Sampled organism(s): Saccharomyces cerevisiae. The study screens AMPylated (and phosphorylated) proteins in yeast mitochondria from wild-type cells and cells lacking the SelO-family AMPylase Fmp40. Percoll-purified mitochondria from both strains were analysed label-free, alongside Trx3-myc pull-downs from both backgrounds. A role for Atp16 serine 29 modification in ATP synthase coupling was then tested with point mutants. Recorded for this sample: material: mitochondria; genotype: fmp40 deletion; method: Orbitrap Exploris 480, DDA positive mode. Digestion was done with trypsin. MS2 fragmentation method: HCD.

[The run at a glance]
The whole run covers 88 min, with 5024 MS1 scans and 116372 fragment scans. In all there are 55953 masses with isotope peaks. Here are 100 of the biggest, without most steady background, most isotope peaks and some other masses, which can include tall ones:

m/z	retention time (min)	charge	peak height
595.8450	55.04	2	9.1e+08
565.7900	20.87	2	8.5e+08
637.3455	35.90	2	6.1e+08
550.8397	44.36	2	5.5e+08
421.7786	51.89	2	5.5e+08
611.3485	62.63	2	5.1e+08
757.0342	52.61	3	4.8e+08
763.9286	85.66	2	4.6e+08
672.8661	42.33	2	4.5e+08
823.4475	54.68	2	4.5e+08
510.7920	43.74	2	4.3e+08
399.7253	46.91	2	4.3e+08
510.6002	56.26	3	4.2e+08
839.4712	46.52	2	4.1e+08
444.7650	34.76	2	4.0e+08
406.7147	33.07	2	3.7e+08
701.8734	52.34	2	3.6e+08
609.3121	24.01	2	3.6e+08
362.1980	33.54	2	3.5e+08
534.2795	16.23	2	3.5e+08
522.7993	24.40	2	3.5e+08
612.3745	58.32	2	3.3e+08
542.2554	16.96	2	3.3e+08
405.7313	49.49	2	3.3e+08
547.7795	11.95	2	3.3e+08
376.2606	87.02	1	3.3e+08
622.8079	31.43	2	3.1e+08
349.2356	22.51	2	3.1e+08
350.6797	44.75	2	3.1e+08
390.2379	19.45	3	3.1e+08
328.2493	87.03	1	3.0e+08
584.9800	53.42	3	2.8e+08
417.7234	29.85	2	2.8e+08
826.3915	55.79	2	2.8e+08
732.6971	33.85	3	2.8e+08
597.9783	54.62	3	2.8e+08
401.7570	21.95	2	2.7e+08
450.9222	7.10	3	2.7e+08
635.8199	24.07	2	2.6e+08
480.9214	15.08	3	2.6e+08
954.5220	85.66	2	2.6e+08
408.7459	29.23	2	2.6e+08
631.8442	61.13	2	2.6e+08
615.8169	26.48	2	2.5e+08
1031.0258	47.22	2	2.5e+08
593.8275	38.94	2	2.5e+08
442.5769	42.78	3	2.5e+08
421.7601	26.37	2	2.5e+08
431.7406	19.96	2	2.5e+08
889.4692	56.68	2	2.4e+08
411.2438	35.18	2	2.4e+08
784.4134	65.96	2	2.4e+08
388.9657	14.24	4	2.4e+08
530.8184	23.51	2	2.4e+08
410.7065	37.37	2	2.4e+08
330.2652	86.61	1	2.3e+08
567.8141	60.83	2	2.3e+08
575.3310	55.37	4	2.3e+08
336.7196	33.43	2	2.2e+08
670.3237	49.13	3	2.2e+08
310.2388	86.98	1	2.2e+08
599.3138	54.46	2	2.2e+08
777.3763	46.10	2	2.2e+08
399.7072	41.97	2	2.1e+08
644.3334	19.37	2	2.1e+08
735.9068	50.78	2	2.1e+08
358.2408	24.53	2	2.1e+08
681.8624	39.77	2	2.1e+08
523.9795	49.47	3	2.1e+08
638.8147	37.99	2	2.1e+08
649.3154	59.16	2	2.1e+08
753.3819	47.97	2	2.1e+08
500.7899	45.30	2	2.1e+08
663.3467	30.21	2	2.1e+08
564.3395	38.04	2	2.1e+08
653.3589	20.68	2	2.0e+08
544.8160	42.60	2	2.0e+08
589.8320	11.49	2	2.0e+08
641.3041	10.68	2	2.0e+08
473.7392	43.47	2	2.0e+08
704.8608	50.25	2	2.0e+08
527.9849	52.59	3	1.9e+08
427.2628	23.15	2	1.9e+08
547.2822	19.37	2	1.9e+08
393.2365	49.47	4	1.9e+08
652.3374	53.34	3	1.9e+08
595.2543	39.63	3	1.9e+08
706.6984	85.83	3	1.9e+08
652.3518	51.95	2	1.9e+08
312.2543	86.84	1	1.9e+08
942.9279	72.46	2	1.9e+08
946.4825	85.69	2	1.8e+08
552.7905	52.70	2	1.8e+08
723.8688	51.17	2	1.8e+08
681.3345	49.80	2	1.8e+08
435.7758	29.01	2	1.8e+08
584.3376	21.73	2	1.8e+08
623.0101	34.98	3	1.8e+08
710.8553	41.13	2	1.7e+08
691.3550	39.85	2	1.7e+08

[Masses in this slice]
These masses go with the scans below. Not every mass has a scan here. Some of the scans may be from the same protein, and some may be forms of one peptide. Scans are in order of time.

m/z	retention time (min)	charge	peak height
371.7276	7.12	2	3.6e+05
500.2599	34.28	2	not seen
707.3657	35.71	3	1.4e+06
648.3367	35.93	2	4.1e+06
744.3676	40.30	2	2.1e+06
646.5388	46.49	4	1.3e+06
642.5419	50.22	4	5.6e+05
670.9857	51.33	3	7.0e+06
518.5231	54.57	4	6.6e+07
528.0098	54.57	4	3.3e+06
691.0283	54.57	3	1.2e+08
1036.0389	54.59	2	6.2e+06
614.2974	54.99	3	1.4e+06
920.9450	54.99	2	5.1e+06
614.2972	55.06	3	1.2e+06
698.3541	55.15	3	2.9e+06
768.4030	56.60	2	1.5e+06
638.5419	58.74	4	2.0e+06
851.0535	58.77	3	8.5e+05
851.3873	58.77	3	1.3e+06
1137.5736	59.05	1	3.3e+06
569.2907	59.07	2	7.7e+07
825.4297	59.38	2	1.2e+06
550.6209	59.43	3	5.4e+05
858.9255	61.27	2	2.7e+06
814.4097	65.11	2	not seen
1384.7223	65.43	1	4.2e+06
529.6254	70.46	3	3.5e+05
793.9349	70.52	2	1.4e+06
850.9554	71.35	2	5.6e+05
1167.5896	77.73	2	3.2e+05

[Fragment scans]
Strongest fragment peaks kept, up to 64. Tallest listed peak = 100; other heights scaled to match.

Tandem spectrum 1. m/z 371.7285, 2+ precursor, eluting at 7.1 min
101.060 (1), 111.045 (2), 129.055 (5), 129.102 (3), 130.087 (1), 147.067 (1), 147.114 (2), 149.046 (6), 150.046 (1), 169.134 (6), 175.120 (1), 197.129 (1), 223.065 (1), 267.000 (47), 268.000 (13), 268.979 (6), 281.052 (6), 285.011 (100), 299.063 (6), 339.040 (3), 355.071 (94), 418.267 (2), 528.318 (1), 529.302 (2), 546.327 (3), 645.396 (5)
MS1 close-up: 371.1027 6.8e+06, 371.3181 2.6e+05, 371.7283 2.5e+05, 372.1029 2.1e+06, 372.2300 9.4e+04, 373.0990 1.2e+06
Proposed sequence: PVQTGLK
P(correct): 55%
Runners-up: PVNSVVK (30%); another sequence or form (15%)
The evidence is split between these peptides.
Protein: ATP synthase subunit alpha, mitochondrial (ATP1, P07251), if the peptide is right
Identified fragments (best match): 147.11 y1; 418.27 y4; 546.33 y5; 645.40 y6; 197.13 b2; 129.10 y1-H2O; 130.09 y1-NH3; 528.32 y5-H2O; 529.30 y5-NH3; 169.13 a2

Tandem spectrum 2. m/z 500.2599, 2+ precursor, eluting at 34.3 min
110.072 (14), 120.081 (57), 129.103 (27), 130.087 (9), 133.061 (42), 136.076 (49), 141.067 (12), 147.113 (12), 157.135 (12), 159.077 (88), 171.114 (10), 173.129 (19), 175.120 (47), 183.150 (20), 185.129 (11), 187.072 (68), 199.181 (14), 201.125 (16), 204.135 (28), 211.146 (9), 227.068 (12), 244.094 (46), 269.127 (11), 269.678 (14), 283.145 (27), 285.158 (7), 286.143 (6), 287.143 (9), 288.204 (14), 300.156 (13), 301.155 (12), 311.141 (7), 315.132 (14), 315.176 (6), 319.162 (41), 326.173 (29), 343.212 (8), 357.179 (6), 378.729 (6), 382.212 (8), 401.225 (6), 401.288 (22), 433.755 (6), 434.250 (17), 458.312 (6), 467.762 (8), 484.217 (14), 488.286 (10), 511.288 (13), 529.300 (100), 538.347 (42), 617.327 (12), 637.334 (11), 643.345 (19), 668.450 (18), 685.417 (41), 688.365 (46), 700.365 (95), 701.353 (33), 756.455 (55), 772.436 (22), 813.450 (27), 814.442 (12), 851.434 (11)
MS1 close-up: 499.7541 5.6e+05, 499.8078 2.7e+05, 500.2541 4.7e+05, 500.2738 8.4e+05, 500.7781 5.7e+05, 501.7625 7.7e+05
Proposed sequence: DALGNPIDGK
P(correct): 99%
Protein: ATP synthase subunit alpha, mitochondrial (ATP1, P07251)
Identified fragments: 147.11 y1; 204.14 y2; 319.16 y3; 529.30 y5; 643.35 y6; 700.37 y7; 813.45 y8; 187.07 b2; 300.16 b3; 357.18 b4; 129.10 y1-H2O; 130.09 y1-NH3; 301.16 y3-H2O; 511.29 y5-H2O; 159.08 a2; 269.13 GNP internal; 285.16 LGN internal; 286.14 IDG internal; 326.17 PID internal; 382.21 LGNP internal

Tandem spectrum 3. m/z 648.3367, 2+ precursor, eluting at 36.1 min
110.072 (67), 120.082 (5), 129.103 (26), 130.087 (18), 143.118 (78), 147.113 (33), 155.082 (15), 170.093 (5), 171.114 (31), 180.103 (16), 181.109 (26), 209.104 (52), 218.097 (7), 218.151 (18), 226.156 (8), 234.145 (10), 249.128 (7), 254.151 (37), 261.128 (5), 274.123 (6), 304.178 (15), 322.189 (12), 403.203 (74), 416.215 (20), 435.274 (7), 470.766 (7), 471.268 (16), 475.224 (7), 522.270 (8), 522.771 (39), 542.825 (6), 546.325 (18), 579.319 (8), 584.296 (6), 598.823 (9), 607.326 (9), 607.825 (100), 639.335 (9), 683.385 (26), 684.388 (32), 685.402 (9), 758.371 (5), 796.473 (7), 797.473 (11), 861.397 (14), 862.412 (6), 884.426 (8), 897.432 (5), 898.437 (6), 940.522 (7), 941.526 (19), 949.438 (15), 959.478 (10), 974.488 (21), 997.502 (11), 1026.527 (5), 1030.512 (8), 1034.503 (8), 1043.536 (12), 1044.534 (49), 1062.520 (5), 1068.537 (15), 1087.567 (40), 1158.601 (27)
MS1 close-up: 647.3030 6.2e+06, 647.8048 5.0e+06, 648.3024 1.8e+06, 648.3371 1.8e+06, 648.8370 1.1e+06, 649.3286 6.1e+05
Proposed sequence: HALIVYDDLSK, carrying a sodium ion in place of a proton (+21.982 Da) at an undetermined site
P(correct): 90%
Protein: ATP synthase subunit alpha, mitochondrial (ATP1, P07251)
Identified fragments: 147.11 y1; 234.15 y2; 861.40 y7; 974.49 y8; 1087.57 y9; 1158.60 y10; 209.10 b2; 322.19 b3; 435.27 b4; 949.44 b8; 475.22 b8 2+; 1062.52 b9; 129.10 y1-H2O; 130.09 y1-NH3; 304.18 b3-H2O; 181.11 a2; 639.34 precursor-H2O 2+; 110.07 Imm-H

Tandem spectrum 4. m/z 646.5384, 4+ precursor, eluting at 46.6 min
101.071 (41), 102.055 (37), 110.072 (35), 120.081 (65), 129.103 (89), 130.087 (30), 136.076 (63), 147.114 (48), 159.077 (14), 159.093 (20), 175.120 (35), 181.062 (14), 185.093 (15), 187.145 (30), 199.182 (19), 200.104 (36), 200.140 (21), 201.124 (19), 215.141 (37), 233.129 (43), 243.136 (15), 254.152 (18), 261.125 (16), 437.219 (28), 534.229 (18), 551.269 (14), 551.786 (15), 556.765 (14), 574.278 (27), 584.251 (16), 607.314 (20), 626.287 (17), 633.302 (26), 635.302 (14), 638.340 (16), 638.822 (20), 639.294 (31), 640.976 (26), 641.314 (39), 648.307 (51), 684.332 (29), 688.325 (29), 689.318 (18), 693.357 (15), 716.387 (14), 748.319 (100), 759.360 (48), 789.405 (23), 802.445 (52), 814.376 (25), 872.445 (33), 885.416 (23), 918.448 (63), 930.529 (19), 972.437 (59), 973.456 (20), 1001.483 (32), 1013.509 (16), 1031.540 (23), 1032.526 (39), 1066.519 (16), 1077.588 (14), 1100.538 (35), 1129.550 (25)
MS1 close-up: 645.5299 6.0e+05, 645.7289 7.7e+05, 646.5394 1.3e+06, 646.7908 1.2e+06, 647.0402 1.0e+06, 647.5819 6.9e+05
Proposed sequence: KEM(ox)EVDPSNM(ox)NFQELANHFDR
P(correct): 99%
Protein: Large ribosomal subunit protein mL53 (MRPL44, P19956)
Identified fragments: 175.12 y1; 437.22 y3; 574.28 y4; 688.33 y5; 759.36 y6; 872.45 y7; 1001.48 y8; 1129.55 y9; 638.82 y10 2+; 534.23 b4; 633.30 b5; 748.32 b6; 556.77 y9-NH3 2+; 101.07 Imm-Q; 102.06 Imm-E; 110.07 Imm-H; 120.08 Imm-F

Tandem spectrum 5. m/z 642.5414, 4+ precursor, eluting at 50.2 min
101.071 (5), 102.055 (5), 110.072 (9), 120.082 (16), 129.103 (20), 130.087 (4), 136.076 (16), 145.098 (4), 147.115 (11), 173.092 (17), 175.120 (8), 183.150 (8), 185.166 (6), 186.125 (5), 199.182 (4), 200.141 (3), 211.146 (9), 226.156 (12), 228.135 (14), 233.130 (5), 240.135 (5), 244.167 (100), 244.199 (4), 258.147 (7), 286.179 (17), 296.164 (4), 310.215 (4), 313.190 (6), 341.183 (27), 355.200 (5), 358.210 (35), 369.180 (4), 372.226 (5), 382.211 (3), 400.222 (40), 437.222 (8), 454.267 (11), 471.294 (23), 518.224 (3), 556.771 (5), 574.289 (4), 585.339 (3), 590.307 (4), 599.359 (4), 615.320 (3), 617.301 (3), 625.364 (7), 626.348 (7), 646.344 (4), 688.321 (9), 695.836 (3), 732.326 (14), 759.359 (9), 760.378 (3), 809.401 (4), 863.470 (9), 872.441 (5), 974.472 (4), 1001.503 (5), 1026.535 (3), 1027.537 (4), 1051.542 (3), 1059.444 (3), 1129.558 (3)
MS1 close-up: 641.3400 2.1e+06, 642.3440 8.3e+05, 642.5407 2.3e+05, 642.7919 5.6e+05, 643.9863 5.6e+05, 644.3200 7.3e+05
Relative to scan 4, this peptide measures about 15.99 Da lighter. The peaks in common include that scan's y1, y3, y5, y6, y7, y8 and y9. Shifted by that mass: that scan's b5 to 617.30, b6 to 732.33.
Proposed sequence: KEMEVDPSNM(ox)NFQELANHFDR
P(correct): 99%
Protein: Large ribosomal subunit protein mL53 (MRPL44, P19956)
Identified fragments: 175.12 y1; 437.22 y3; 688.32 y5; 759.36 y6; 872.44 y7; 1001.50 y8; 1129.56 y9; 695.84 y11 2+; 258.15 b2; 518.22 b4; 617.30 b5; 732.33 b6; 556.77 y9-NH3 2+; 240.14 b2-H2O; 101.07 Imm-Q; 102.06 Imm-E; 110.07 Imm-H; 120.08 Imm-F

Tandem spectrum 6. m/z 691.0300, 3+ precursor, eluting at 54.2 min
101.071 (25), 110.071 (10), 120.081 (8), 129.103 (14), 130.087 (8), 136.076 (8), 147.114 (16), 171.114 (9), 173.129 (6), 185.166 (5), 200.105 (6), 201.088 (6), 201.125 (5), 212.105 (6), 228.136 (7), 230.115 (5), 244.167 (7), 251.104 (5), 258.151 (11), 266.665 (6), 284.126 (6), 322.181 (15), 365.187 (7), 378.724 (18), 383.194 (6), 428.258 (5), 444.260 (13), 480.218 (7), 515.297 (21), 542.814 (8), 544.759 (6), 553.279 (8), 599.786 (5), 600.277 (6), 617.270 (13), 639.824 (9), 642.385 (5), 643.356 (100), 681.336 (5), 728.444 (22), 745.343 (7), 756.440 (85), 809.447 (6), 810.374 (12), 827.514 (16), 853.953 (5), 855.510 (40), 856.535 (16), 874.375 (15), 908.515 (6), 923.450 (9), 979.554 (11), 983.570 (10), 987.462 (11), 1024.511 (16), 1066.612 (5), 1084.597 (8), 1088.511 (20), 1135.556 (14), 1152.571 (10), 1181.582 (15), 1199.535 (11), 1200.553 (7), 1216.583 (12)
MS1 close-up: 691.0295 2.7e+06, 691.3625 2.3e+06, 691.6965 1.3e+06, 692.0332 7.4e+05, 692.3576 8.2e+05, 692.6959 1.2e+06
Proposed sequence: RSTVAQLVQTLEQHDAM(ox)K
P(correct): 99%
Protein: ATP synthase subunit alpha, mitochondrial (ATP1, P07251)
Identified fragments: 147.11 y1; 365.19 y3; 480.22 y4; 617.27 y5; 874.38 y7; 987.46 y8; 1088.51 y9; 544.76 y9 2+; 444.26 b4; 515.30 b5; 258.15 b5 2+; 643.36 b6; 322.18 b6 2+; 756.44 b7; 378.72 b7 2+; 855.51 b8; 428.26 b8 2+; 983.57 b9; 542.81 b10 2+; 853.95 b15 2+; 129.10 y1-H2O; 130.09 y1-NH3; 553.28 y5-CH4SO; 681.34 y6-CH4SO; 810.37 y7-CH4SO; 1024.51 y9-CH4SO; 1152.57 y10-CH4SO; 1199.54 y10-NH3; 599.79 y10-H2O 2+; 600.28 y10-NH3 2+; 1066.61 b10-H2O; 728.44 a7; 827.51 a8; 171.11 VA internal; 173.13 TV-CO internal; 200.11 AQ internal; 201.13 TV internal; 212.11 QT-H2O internal; 228.14 VQ internal; 230.12 QT internal; 101.07 Imm-Q; 110.07 Imm-H

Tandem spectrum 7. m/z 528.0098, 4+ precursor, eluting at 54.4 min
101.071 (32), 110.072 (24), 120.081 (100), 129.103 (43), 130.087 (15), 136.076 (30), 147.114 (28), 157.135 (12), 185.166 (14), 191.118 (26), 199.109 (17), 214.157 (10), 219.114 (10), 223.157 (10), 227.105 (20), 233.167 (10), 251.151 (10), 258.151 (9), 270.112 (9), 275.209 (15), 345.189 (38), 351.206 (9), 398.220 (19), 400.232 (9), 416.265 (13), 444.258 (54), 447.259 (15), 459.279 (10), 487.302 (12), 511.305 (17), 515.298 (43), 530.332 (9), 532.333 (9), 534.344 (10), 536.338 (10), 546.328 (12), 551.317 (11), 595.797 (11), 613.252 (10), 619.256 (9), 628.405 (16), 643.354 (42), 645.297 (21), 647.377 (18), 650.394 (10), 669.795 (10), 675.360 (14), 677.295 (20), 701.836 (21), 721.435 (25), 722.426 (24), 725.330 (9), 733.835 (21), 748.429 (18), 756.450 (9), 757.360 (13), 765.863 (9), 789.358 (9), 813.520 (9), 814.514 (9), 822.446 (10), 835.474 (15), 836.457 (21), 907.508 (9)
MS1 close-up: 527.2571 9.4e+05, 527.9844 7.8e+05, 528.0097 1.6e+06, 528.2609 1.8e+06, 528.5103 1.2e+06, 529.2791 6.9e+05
Proposed sequence: RSTVAQLVQTLEQHDAM(ox)K with a calcium ion in place of two protons (+37.947 Da) (unlocalised)
P(correct): 40%
Runners-up: another sequence or form (60%)
Protein: ATP synthase subunit alpha, mitochondrial (ATP1, P07251), if the peptide is right
Identified fragments: 147.11 y1; 677.30 y11 2+; 733.84 y12 2+; 345.19 b3; 444.26 b4; 515.30 b5; 258.15 b5 2+; 643.35 b6; 129.10 y1-H2O; 130.09 y1-NH3; 645.30 y11-CH4SO 2+; 701.84 y12-CH4SO 2+; 725.33 y12-NH3 2+; 789.36 y13-NH3 2+; 416.27 a4; 487.30 a5; 101.07 Imm-Q; 110.07 Imm-H

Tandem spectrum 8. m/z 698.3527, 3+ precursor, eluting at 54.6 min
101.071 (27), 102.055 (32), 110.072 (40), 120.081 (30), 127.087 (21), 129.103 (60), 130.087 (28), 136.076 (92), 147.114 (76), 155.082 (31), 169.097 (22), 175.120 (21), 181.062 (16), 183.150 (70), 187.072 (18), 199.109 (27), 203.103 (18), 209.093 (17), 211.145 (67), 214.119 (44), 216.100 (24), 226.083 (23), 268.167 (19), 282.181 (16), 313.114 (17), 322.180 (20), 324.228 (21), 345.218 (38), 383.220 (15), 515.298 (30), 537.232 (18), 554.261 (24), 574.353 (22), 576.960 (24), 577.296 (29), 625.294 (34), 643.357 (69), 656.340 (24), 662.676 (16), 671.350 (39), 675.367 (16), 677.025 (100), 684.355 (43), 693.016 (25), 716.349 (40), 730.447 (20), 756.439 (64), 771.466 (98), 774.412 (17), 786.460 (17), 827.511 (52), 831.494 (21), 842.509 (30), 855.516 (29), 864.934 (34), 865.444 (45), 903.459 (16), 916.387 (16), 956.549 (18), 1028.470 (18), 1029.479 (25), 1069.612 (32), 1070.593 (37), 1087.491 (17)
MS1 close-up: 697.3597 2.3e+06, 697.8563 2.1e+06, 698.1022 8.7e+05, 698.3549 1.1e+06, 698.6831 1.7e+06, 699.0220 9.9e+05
Proposed sequence: RSTVAQLVQTLEQHDAM(ox)K + a sodium ion in place of a proton (+21.982 Da) (site open)
P(correct): 40%
Runners-up: another sequence or form (60%)
Protein: ATP synthase subunit alpha, mitochondrial (ATP1, P07251), if the peptide is right
Identified fragments: 147.11 y1; 515.30 b5; 643.36 b6; 322.18 b6 2+; 756.44 b7; 855.52 b8; 864.93 b15 2+; 129.10 y1-H2O; 130.09 y1-NH3; 214.12 b4-NH3 2+; 827.51 a8; 677.03 precursor-CH4SO 3+; 101.07 Imm-Q; 110.07 Imm-H

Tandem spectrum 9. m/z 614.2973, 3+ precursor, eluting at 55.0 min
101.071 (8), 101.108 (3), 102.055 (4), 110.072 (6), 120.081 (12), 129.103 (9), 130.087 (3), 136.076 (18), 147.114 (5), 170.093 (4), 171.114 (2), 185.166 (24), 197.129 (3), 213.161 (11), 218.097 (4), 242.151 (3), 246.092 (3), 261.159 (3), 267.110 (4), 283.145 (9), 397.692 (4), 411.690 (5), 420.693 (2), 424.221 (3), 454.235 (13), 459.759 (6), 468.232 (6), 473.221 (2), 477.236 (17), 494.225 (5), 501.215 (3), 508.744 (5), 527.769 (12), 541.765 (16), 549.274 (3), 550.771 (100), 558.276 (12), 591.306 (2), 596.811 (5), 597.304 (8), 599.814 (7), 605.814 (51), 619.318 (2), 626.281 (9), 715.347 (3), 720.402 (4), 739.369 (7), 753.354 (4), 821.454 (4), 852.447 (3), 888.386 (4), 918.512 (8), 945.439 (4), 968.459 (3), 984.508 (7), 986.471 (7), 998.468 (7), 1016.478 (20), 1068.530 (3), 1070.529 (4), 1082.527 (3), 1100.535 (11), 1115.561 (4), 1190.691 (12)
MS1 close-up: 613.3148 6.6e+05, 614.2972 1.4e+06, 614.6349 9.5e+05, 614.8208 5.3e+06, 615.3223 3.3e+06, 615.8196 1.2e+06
Proposed sequence: NMGTQIQSEIISDYNK
P(correct): 90%
Protein: Large ribosomal subunit protein mL53 (MRPL44, P19956)
Identified fragments: 147.11 y1; 261.16 y2; 424.22 y3; 626.28 y5; 739.37 y6; 852.45 y7; 1068.53 y9; 246.09 b2; 129.10 y1-H2O; 130.09 y1-NH3; 218.10 a2; 101.07 Imm-Q; 101.11 Imm-K; 102.06 Imm-E; 136.08 Imm-Y

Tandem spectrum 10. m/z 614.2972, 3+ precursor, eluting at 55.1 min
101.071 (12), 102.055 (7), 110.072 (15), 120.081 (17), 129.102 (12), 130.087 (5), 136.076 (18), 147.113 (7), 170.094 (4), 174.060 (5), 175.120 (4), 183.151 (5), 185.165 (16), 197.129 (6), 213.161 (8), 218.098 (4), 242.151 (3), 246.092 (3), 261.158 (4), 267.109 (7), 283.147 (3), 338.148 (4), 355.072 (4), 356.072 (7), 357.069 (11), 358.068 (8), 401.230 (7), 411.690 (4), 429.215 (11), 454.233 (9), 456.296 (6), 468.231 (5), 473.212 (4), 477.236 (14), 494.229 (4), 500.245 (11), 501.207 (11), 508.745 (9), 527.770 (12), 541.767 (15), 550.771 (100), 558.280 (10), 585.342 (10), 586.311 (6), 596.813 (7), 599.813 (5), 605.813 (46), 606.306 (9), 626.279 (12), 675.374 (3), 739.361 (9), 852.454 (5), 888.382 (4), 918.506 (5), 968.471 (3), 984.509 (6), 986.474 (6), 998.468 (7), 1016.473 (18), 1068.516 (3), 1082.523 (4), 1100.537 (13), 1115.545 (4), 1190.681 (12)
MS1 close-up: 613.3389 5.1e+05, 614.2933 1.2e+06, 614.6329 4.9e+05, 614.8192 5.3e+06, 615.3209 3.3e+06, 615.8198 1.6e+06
The same precursor as scan 9 and at about the same time. Shared peaks include scan 9's b2, y1, y2, y5, y6, y7 and y9.
Proposed sequence: NMGTQIQSEIISDYNK
P(correct): 90%
Protein: Large ribosomal subunit protein mL53 (MRPL44, P19956)
Identified fragments: 147.11 y1; 261.16 y2; 626.28 y5; 739.36 y6; 852.45 y7; 1068.52 y9; 246.09 b2; 129.10 y1-H2O; 130.09 y1-NH3; 218.10 a2; 101.07 Imm-Q; 102.06 Imm-E; 136.08 Imm-Y

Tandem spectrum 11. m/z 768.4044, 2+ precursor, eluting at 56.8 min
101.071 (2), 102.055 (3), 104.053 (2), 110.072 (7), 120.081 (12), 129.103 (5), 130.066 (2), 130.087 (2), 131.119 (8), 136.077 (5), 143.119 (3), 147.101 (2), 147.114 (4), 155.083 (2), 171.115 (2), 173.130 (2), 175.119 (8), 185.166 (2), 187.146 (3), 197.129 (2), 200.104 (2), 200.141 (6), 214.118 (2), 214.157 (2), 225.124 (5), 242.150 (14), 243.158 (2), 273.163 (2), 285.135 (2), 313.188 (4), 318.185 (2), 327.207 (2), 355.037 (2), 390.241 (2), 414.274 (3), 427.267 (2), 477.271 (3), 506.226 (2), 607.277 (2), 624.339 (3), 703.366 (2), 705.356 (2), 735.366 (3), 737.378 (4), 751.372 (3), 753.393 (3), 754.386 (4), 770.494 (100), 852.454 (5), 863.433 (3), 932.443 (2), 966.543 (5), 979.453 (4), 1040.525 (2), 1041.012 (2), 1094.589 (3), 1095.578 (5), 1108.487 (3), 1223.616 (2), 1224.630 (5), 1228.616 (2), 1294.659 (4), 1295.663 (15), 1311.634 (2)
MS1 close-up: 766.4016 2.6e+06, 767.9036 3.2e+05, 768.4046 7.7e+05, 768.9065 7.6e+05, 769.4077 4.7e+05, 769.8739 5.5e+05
Proposed sequence: IQAEELVEFSSGVK
P(correct): 99%
Protein: ATP synthase subunit alpha, mitochondrial (ATP1, P07251)
Identified fragments: 147.11 y1; 390.24 y4; 477.27 y5; 624.34 y6; 753.39 y7; 852.45 y8; 1094.59 y10; 1223.62 y11; 1294.66 y12; 242.15 b2; 313.19 b3; 129.10 y1-H2O; 130.09 y1-NH3; 735.37 y7-H2O; 703.37 y13-NH3 2+; 225.12 b2-NH3; 214.16 a2; 101.07 Imm-Q; 102.06 Imm-E; 120.08 Imm-F

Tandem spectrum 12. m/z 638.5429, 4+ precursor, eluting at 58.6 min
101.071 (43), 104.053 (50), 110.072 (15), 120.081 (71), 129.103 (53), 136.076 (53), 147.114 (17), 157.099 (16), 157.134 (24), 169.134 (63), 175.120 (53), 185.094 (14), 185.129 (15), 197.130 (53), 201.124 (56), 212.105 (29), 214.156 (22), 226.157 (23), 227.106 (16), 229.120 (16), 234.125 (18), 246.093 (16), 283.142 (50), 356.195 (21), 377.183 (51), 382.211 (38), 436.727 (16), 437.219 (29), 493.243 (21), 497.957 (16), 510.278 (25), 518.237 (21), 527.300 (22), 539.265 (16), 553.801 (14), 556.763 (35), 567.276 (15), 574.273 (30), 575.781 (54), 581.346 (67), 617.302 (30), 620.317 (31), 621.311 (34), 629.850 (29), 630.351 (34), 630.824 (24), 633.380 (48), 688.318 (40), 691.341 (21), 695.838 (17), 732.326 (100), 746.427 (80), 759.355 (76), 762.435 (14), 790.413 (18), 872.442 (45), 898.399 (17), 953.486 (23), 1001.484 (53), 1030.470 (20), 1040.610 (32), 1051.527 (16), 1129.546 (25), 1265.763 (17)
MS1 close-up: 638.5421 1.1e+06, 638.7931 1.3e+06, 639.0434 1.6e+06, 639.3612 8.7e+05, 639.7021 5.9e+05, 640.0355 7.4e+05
Against scan 5, this peptide measures about 15.99 Da lighter. The peaks in common include that scan's y1, y3, y5, y6, y7, y8, y9 and y11 2+.
Proposed sequence: KEMEVDPSNMNFQELANHFDR
P(correct): 99%
Protein: Large ribosomal subunit protein mL53 (MRPL44, P19956)
Identified fragments: 175.12 y1; 437.22 y3; 574.27 y4; 688.32 y5; 759.36 y6; 872.44 y7; 436.73 y7 2+; 1001.48 y8; 1129.55 y9; 377.18 y9 3+; 695.84 y11 2+; 518.24 b4; 617.30 b5; 732.33 b6; 1030.47 b9; 556.76 y9-NH3 2+; 898.40 b8-H2O; 101.07 Imm-Q; 104.05 Imm-M; 110.07 Imm-H; 120.08 Imm-F

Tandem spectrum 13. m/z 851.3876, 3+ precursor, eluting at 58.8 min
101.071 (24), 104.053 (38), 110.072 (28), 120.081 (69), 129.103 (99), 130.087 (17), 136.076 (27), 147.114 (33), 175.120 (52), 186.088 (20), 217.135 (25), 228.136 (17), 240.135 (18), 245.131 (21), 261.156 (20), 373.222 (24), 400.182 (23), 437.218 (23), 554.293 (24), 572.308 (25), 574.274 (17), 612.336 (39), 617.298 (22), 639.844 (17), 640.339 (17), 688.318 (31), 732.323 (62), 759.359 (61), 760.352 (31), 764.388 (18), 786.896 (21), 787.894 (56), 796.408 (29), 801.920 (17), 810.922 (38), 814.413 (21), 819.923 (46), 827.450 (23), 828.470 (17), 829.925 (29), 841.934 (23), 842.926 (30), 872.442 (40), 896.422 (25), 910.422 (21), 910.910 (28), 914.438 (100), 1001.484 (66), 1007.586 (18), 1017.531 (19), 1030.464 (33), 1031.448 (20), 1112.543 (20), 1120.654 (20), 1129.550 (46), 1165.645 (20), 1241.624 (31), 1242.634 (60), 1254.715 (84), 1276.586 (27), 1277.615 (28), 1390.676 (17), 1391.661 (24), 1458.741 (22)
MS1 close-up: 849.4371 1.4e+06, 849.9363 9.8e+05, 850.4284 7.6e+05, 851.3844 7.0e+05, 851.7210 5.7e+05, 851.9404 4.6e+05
Proposed sequence: KEMEVDPSNMNFQELANHFDR with an M+1 precursor
P(correct): 95%
Protein: Large ribosomal subunit protein mL53 (MRPL44, P19956)
Identified fragments: 175.12 y1; 437.22 y3; 574.27 y4; 688.32 y5; 759.36 y6; 872.44 y7; 1001.48 y8; 1129.55 y9; 1276.59 y10; 1390.68 y11; 910.42 y15 2+; 617.30 b5; 732.32 b6; 1030.46 b9; 240.14 b2-H2O; 186.09 b3-H2O 2+; 101.07 Imm-Q; 104.05 Imm-M; 110.07 Imm-H; 120.08 Imm-F

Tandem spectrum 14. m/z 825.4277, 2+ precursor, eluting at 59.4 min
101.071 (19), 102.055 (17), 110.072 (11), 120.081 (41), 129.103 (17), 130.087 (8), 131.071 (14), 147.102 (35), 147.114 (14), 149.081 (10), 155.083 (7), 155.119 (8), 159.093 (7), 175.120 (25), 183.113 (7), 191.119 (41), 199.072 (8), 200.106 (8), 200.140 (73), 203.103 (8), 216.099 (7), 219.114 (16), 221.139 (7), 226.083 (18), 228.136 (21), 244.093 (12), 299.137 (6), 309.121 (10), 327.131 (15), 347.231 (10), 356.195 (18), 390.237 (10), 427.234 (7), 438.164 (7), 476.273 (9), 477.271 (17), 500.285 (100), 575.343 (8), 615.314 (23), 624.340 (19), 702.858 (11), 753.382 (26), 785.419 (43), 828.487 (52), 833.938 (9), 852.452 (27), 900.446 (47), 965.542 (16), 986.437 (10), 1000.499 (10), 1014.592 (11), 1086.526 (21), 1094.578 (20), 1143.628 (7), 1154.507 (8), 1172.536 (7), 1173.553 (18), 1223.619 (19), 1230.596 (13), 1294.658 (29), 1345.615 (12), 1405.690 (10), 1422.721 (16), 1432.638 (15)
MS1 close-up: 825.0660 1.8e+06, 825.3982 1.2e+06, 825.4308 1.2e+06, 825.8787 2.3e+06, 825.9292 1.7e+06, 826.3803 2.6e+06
Compared with scan 11, the neutral mass is about 114.05 Da heavier. Shared peaks include scan 11's y4, y5, y6, y7, y8, y10, y11 and y12. Moved by the same mass: scan 11's b2 to 356.20 (b3 here), b3 to 427.23 (b4 here).
Proposed sequence: NIQAEELVEFSSGVK
P(correct): 99%
Protein: ATP synthase subunit alpha, mitochondrial (ATP1, P07251)
Identified fragments: 147.11 y1; 390.24 y4; 477.27 y5; 624.34 y6; 753.38 y7; 852.45 y8; 965.54 y9; 1094.58 y10; 1223.62 y11; 1294.66 y12; 1422.72 y13; 228.14 b2; 356.20 b3; 427.23 b4; 129.10 y1-H2O; 130.09 y1-NH3; 1405.69 y13-NH3; 702.86 y13-H2O 2+; 200.14 a2; 101.07 Imm-Q; 102.06 Imm-E; 120.08 Imm-F

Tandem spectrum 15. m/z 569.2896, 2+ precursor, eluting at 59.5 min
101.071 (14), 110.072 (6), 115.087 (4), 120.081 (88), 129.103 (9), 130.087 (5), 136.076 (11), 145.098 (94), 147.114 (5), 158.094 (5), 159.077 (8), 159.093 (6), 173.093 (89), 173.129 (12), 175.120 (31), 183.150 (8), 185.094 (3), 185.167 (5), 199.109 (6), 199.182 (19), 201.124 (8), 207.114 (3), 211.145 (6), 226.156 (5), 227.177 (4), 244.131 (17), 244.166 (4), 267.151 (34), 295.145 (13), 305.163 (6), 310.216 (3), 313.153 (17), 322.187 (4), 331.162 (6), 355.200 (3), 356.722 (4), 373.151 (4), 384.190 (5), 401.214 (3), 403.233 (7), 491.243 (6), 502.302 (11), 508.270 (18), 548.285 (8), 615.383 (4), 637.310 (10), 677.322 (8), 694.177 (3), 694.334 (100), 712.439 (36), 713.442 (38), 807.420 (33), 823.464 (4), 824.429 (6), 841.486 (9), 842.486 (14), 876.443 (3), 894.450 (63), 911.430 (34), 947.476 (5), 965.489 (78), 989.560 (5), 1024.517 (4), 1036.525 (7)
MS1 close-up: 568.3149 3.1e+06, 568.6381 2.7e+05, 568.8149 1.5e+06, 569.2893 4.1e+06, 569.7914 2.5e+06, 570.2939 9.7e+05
Proposed sequence: TAASIGEWFR
P(correct): 99%
Protein: ATP synthase subunit alpha, mitochondrial (ATP1, P07251)
Identified fragments: 175.12 y1; 322.19 y2; 508.27 y3; 637.31 y4; 694.33 y5; 807.42 y6; 894.45 y7; 965.49 y8; 1036.53 y9; 173.09 b2; 244.13 b3; 331.16 b4; 158.09 y1-NH3; 305.16 y2-NH3; 491.24 y3-NH3; 876.44 y7-H2O; 947.48 y8-H2O; 313.15 b4-H2O; 145.10 a2; 159.08 AS internal; 173.13 SI-CO internal; 201.12 SI internal; 373.15 GEW internal; 120.08 Imm-F; 159.09 Imm-W

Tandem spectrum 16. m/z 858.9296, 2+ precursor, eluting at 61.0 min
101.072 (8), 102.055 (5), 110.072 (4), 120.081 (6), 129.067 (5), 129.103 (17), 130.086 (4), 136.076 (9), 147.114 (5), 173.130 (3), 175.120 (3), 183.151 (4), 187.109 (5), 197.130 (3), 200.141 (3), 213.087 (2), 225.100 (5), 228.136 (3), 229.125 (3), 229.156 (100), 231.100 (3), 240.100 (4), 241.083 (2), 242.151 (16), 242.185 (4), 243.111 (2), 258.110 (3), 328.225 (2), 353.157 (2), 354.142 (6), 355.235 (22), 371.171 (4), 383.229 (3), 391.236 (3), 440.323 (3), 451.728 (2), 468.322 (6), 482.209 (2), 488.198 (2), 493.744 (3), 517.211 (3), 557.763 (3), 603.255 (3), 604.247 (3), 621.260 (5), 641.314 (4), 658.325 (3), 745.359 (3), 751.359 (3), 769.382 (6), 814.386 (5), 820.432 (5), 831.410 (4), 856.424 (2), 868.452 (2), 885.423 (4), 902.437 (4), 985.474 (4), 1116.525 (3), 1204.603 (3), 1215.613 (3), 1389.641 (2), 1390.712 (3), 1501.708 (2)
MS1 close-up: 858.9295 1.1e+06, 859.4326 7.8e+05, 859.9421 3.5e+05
Proposed sequence: QNQYSPLATEEQVPL
P(correct): 99%
Protein: ATP synthase subunit alpha, mitochondrial (ATP1, P07251)
Identified fragments: 229.16 y2; 328.23 y3; 243.11 b2; 371.17 b3; 621.26 b5; 831.41 b7; 902.44 b8; 1389.64 b12; 868.45 y8-H2O; 225.10 b2-H2O; 353.16 b3-H2O; 354.14 b3-NH3; 517.21 b4-NH3; 603.26 b5-H2O; 604.25 b5-NH3; 814.39 b7-NH3; 885.42 b8-NH3; 985.47 b9-H2O; 101.07 a1; 197.13 VP internal; 200.14 QV-CO internal; 213.09 TE-H2O internal; 228.14 QV internal; 231.10 TE internal; 240.10 EQ-H2O internal; 258.11 EQ internal; 383.23 PLAT internal; 641.31 PLATEE internal; 102.06 Imm-E; 136.08 Imm-Y

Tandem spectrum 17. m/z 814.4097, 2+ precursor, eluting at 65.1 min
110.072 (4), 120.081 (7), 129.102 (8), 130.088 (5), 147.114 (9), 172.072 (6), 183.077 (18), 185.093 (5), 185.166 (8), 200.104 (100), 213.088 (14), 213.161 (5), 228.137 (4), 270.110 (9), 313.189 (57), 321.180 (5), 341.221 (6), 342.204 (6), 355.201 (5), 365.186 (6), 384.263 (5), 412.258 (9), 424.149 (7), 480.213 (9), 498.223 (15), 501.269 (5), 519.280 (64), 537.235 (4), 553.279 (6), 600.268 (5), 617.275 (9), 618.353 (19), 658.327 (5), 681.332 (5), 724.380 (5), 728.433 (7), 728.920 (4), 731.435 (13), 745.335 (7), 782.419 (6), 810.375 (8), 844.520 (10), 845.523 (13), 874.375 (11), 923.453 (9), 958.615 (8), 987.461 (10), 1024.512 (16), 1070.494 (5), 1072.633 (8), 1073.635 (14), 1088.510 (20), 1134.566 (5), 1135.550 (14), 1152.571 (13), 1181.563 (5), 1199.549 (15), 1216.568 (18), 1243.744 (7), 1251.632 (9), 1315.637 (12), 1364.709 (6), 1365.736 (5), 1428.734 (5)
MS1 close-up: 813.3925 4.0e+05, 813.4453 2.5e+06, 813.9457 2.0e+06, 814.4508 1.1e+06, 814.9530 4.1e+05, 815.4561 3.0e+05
Compared with scan 6, the neutral mass is about 443.26 Da lighter. Shared peaks include that scan's y1, y3, y4, y5, y7, y8 and y9. Shifted by that mass: scan 6's b8 to 412.26 (b4 here).
Proposed sequence: AQLVQTLEQHDAM(ox)K
P(correct): 99%
Protein: ATP synthase subunit alpha, mitochondrial (ATP1, P07251)
Identified fragments: 147.11 y1; 365.19 y3; 480.21 y4; 617.28 y5; 745.34 y6; 874.38 y7; 987.46 y8; 1088.51 y9; 1216.57 y10; 1315.64 y11; 658.33 y11 2+; 1428.73 y12; 200.10 b2; 313.19 b3; 412.26 b4; 129.10 y1-H2O; 130.09 y1-NH3; 553.28 y5-CH4SO; 681.33 y6-CH4SO; 810.38 y7-CH4SO; 1024.51 y9-CH4SO; 1070.49 y9-H2O; 1152.57 y10-CH4SO; 1199.55 y10-NH3; 600.27 y10-NH3 2+; 1251.63 y11-CH4SO; 183.08 b2-NH3; 384.26 a4; 782.42 precursor-CH4SO 2+; 185.17 LV-CO internal; 213.16 LV internal; 228.14 VQ internal; 341.22 QLV internal; 110.07 Imm-H

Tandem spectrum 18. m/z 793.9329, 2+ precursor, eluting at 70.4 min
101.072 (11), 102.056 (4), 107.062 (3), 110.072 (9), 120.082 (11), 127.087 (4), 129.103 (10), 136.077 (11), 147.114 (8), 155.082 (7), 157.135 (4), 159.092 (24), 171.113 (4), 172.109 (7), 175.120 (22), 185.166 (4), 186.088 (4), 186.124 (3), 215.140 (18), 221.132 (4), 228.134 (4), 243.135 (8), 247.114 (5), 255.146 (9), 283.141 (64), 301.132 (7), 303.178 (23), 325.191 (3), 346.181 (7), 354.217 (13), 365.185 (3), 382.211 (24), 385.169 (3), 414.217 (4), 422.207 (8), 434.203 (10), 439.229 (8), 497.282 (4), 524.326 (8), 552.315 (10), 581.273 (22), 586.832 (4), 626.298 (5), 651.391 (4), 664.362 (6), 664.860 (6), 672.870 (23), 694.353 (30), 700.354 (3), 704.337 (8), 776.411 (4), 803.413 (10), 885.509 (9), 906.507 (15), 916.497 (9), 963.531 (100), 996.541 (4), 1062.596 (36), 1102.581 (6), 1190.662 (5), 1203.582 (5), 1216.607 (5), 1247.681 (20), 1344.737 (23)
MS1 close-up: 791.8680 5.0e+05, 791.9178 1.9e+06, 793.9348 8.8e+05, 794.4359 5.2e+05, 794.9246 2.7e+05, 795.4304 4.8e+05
Proposed sequence: LEPGQVGIVLFGSDR
P(correct): 99%
Protein: ATP synthase subunit alpha, mitochondrial (ATP1, P07251)
Identified fragments: 175.12 y1; 434.20 y4; 581.27 y5; 694.35 y6; 906.51 y8; 963.53 y9; 1062.60 y10; 1190.66 y11; 1247.68 y12; 1344.74 y13; 672.87 y13 2+; 243.14 b2; 586.83 y11-H2O 2+; 664.36 y13-NH3 2+; 215.14 a2; 127.09 PG-CO internal; 155.08 PG internal; 171.11 GI internal; 186.09 GQ internal; 228.13 QV internal; 283.14 PGQ internal; 382.21 PGQV internal; 439.23 PGQVG internal; 552.32 PGQVGI internal; 101.07 Imm-Q; 102.06 Imm-E; 120.08 Imm-F; 664.86 y13-NH3 2+ isotope

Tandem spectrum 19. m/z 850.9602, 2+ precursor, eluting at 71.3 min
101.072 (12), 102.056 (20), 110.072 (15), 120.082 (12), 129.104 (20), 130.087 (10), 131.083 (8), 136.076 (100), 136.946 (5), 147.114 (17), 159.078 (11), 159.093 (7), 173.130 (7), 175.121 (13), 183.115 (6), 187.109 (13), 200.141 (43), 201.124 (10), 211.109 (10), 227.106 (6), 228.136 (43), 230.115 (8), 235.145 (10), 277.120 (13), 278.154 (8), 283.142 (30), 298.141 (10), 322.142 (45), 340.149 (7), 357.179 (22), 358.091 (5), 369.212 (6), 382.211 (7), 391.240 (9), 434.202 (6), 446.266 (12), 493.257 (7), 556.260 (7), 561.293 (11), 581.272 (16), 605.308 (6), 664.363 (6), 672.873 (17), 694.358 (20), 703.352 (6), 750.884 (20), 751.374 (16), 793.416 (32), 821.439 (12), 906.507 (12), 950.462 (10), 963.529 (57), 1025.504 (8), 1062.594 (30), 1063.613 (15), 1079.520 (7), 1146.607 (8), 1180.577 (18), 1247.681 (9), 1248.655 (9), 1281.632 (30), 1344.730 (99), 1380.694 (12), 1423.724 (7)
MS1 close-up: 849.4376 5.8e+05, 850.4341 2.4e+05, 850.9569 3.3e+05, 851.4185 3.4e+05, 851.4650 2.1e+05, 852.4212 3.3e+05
Relative to scan 18, this peptide measures about 114.05 Da heavier. The peaks in common include that scan's y5, y6, y8, y9, y10, y12, y13 and y13 2+.
Proposed sequence: NLEPGQVGIVLFGSDR
P(correct): 99%
Protein: ATP synthase subunit alpha, mitochondrial (ATP1, P07251)
Identified fragments: 175.12 y1; 434.20 y4; 581.27 y5; 694.36 y6; 793.42 y7; 906.51 y8; 963.53 y9; 1062.59 y10; 1247.68 y12; 1344.73 y13; 672.87 y13 2+; 228.14 b2; 357.18 b3; 664.36 y13-NH3 2+; 211.11 b2-NH3; 340.15 b3-NH3; 200.14 a2; 227.11 EP internal; 283.14 PGQ internal; 382.21 PGQV internal; 101.07 Imm-Q; 102.06 Imm-E; 120.08 Imm-F

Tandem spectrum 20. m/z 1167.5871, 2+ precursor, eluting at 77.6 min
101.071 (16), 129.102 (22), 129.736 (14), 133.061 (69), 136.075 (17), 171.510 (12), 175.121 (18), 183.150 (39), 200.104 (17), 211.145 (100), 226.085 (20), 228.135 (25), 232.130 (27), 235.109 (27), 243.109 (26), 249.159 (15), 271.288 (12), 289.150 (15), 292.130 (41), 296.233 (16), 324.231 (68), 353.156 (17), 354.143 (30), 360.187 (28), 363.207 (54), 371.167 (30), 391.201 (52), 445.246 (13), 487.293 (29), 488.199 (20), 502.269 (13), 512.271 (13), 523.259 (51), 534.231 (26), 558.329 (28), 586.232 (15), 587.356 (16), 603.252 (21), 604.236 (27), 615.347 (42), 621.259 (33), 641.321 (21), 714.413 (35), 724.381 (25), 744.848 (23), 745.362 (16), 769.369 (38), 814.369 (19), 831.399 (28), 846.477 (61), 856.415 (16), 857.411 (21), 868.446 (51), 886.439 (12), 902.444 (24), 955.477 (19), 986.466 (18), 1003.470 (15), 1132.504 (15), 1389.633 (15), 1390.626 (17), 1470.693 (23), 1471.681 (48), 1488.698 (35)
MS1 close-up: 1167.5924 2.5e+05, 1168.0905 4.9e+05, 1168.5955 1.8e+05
Against scan 16, this peptide measures about 617.31 Da heavier. Recurring here: scan 16's b2, b3, b5, b7, b8 and b12. Moved by the same mass: that scan's y2 to 846.48 (y8 here).
Proposed sequence: QNQYSPLATEEQVPLIYAGVN
P(correct): 99%
Protein: ATP synthase subunit alpha, mitochondrial (ATP1, P07251)
Identified fragments: 133.06 y1; 232.13 y2; 289.15 y3; 360.19 y4; 523.26 y5; 846.48 y8; 243.11 b2; 371.17 b3; 534.23 b4; 621.26 b5; 831.40 b7; 902.44 b8; 1003.47 b9; 1389.63 b12; 1488.70 b13; 226.09 b2-NH3; 353.16 b3-H2O; 354.14 b3-NH3; 603.25 b5-H2O; 604.24 b5-NH3; 814.37 b7-NH3; 986.47 b9-NH3; 1470.69 b13-H2O; 1471.68 b13-NH3; 101.07 a1; 183.15 PL-CO internal; 211.15 PL internal; 228.14 QV internal; 235.11 YA internal; 292.13 QY internal; 324.23 PLI internal; 391.20 YAGV internal; 487.29 PLIY internal; 488.20 TEEQ internal; 512.27 PLATE internal; 558.33 PLIYA internal; 615.35 PLIYAG internal; 136.08 Imm-Y; 1390.63 b12 isotope

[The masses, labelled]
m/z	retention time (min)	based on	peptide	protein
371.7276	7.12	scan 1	PVQTGLK (uncertain)	ATP1, if the peptide is right
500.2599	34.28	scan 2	DALGNPIDGK	ATP1
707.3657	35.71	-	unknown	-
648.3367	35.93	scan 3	HALIVYDDLSK with a sodium ion in place of a proton (+21.982 Da); the site is not settled	ATP1
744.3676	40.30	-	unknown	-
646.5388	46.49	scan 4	KEM(ox)EVDPSNM(ox)NFQELANHFDR	MRPL44
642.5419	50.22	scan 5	KEMEVDPSNM(ox)NFQELANHFDR	MRPL44
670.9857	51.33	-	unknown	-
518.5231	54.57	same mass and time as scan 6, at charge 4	RSTVAQLVQTLEQHDAM(ox)K	ATP1
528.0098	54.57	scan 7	RSTVAQLVQTLEQHDAM(ox)K with a calcium ion in place of two protons (+37.947 Da); the site is not settled (only a guess)	ATP1, if the peptide is right
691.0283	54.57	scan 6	RSTVAQLVQTLEQHDAM(ox)K	ATP1
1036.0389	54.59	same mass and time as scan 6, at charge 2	RSTVAQLVQTLEQHDAM(ox)K	ATP1
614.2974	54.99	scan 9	NMGTQIQSEIISDYNK	MRPL44
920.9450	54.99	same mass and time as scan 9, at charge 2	NMGTQIQSEIISDYNK	MRPL44
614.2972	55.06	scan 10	NMGTQIQSEIISDYNK	MRPL44
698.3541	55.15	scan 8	RSTVAQLVQTLEQHDAM(ox)K and a sodium ion in place of a proton (+21.982 Da), position not fixed by the fragments (only a guess)	ATP1, if the peptide is right
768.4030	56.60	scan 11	IQAEELVEFSSGVK	ATP1
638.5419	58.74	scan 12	KEMEVDPSNMNFQELANHFDR	MRPL44
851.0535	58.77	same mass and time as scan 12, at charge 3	KEMEVDPSNMNFQELANHFDR	MRPL44
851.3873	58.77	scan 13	KEMEVDPSNMNFQELANHFDR with an M+1 precursor	MRPL44
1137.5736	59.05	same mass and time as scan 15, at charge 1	TAASIGEWFR	ATP1
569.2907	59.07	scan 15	TAASIGEWFR	ATP1
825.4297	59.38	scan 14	NIQAEELVEFSSGVK	ATP1
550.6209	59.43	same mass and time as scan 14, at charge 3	NIQAEELVEFSSGVK	ATP1
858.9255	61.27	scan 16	QNQYSPLATEEQVPL	ATP1
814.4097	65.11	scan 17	AQLVQTLEQHDAM(ox)K	ATP1
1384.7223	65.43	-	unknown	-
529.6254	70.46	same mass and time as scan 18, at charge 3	LEPGQVGIVLFGSDR	ATP1
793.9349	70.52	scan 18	LEPGQVGIVLFGSDR	ATP1
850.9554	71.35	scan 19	NLEPGQVGIVLFGSDR	ATP1
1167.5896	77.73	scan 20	QNQYSPLATEEQVPLIYAGVN	ATP1

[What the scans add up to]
- Scans 2, 3, 6, 11, 14, 15, 16, 17, 18, 19 and 20: 11 peptides of ATP synthase subunit alpha, mitochondrial (ATP1, P07251). These scans cover residues 83-97, 102-117, 146-155, 247-264, 286-295, 300-310 and 467-487 of its 545 residues. Scans 1, 7 and 8 may belong here too.
- Scans 4, 5, 9, 10, 12 and 13: 2 peptides of Large ribosomal subunit protein mL53 (MRPL44, P19956). These scans cover residues 36-51 and 64-84 of its 98 residues.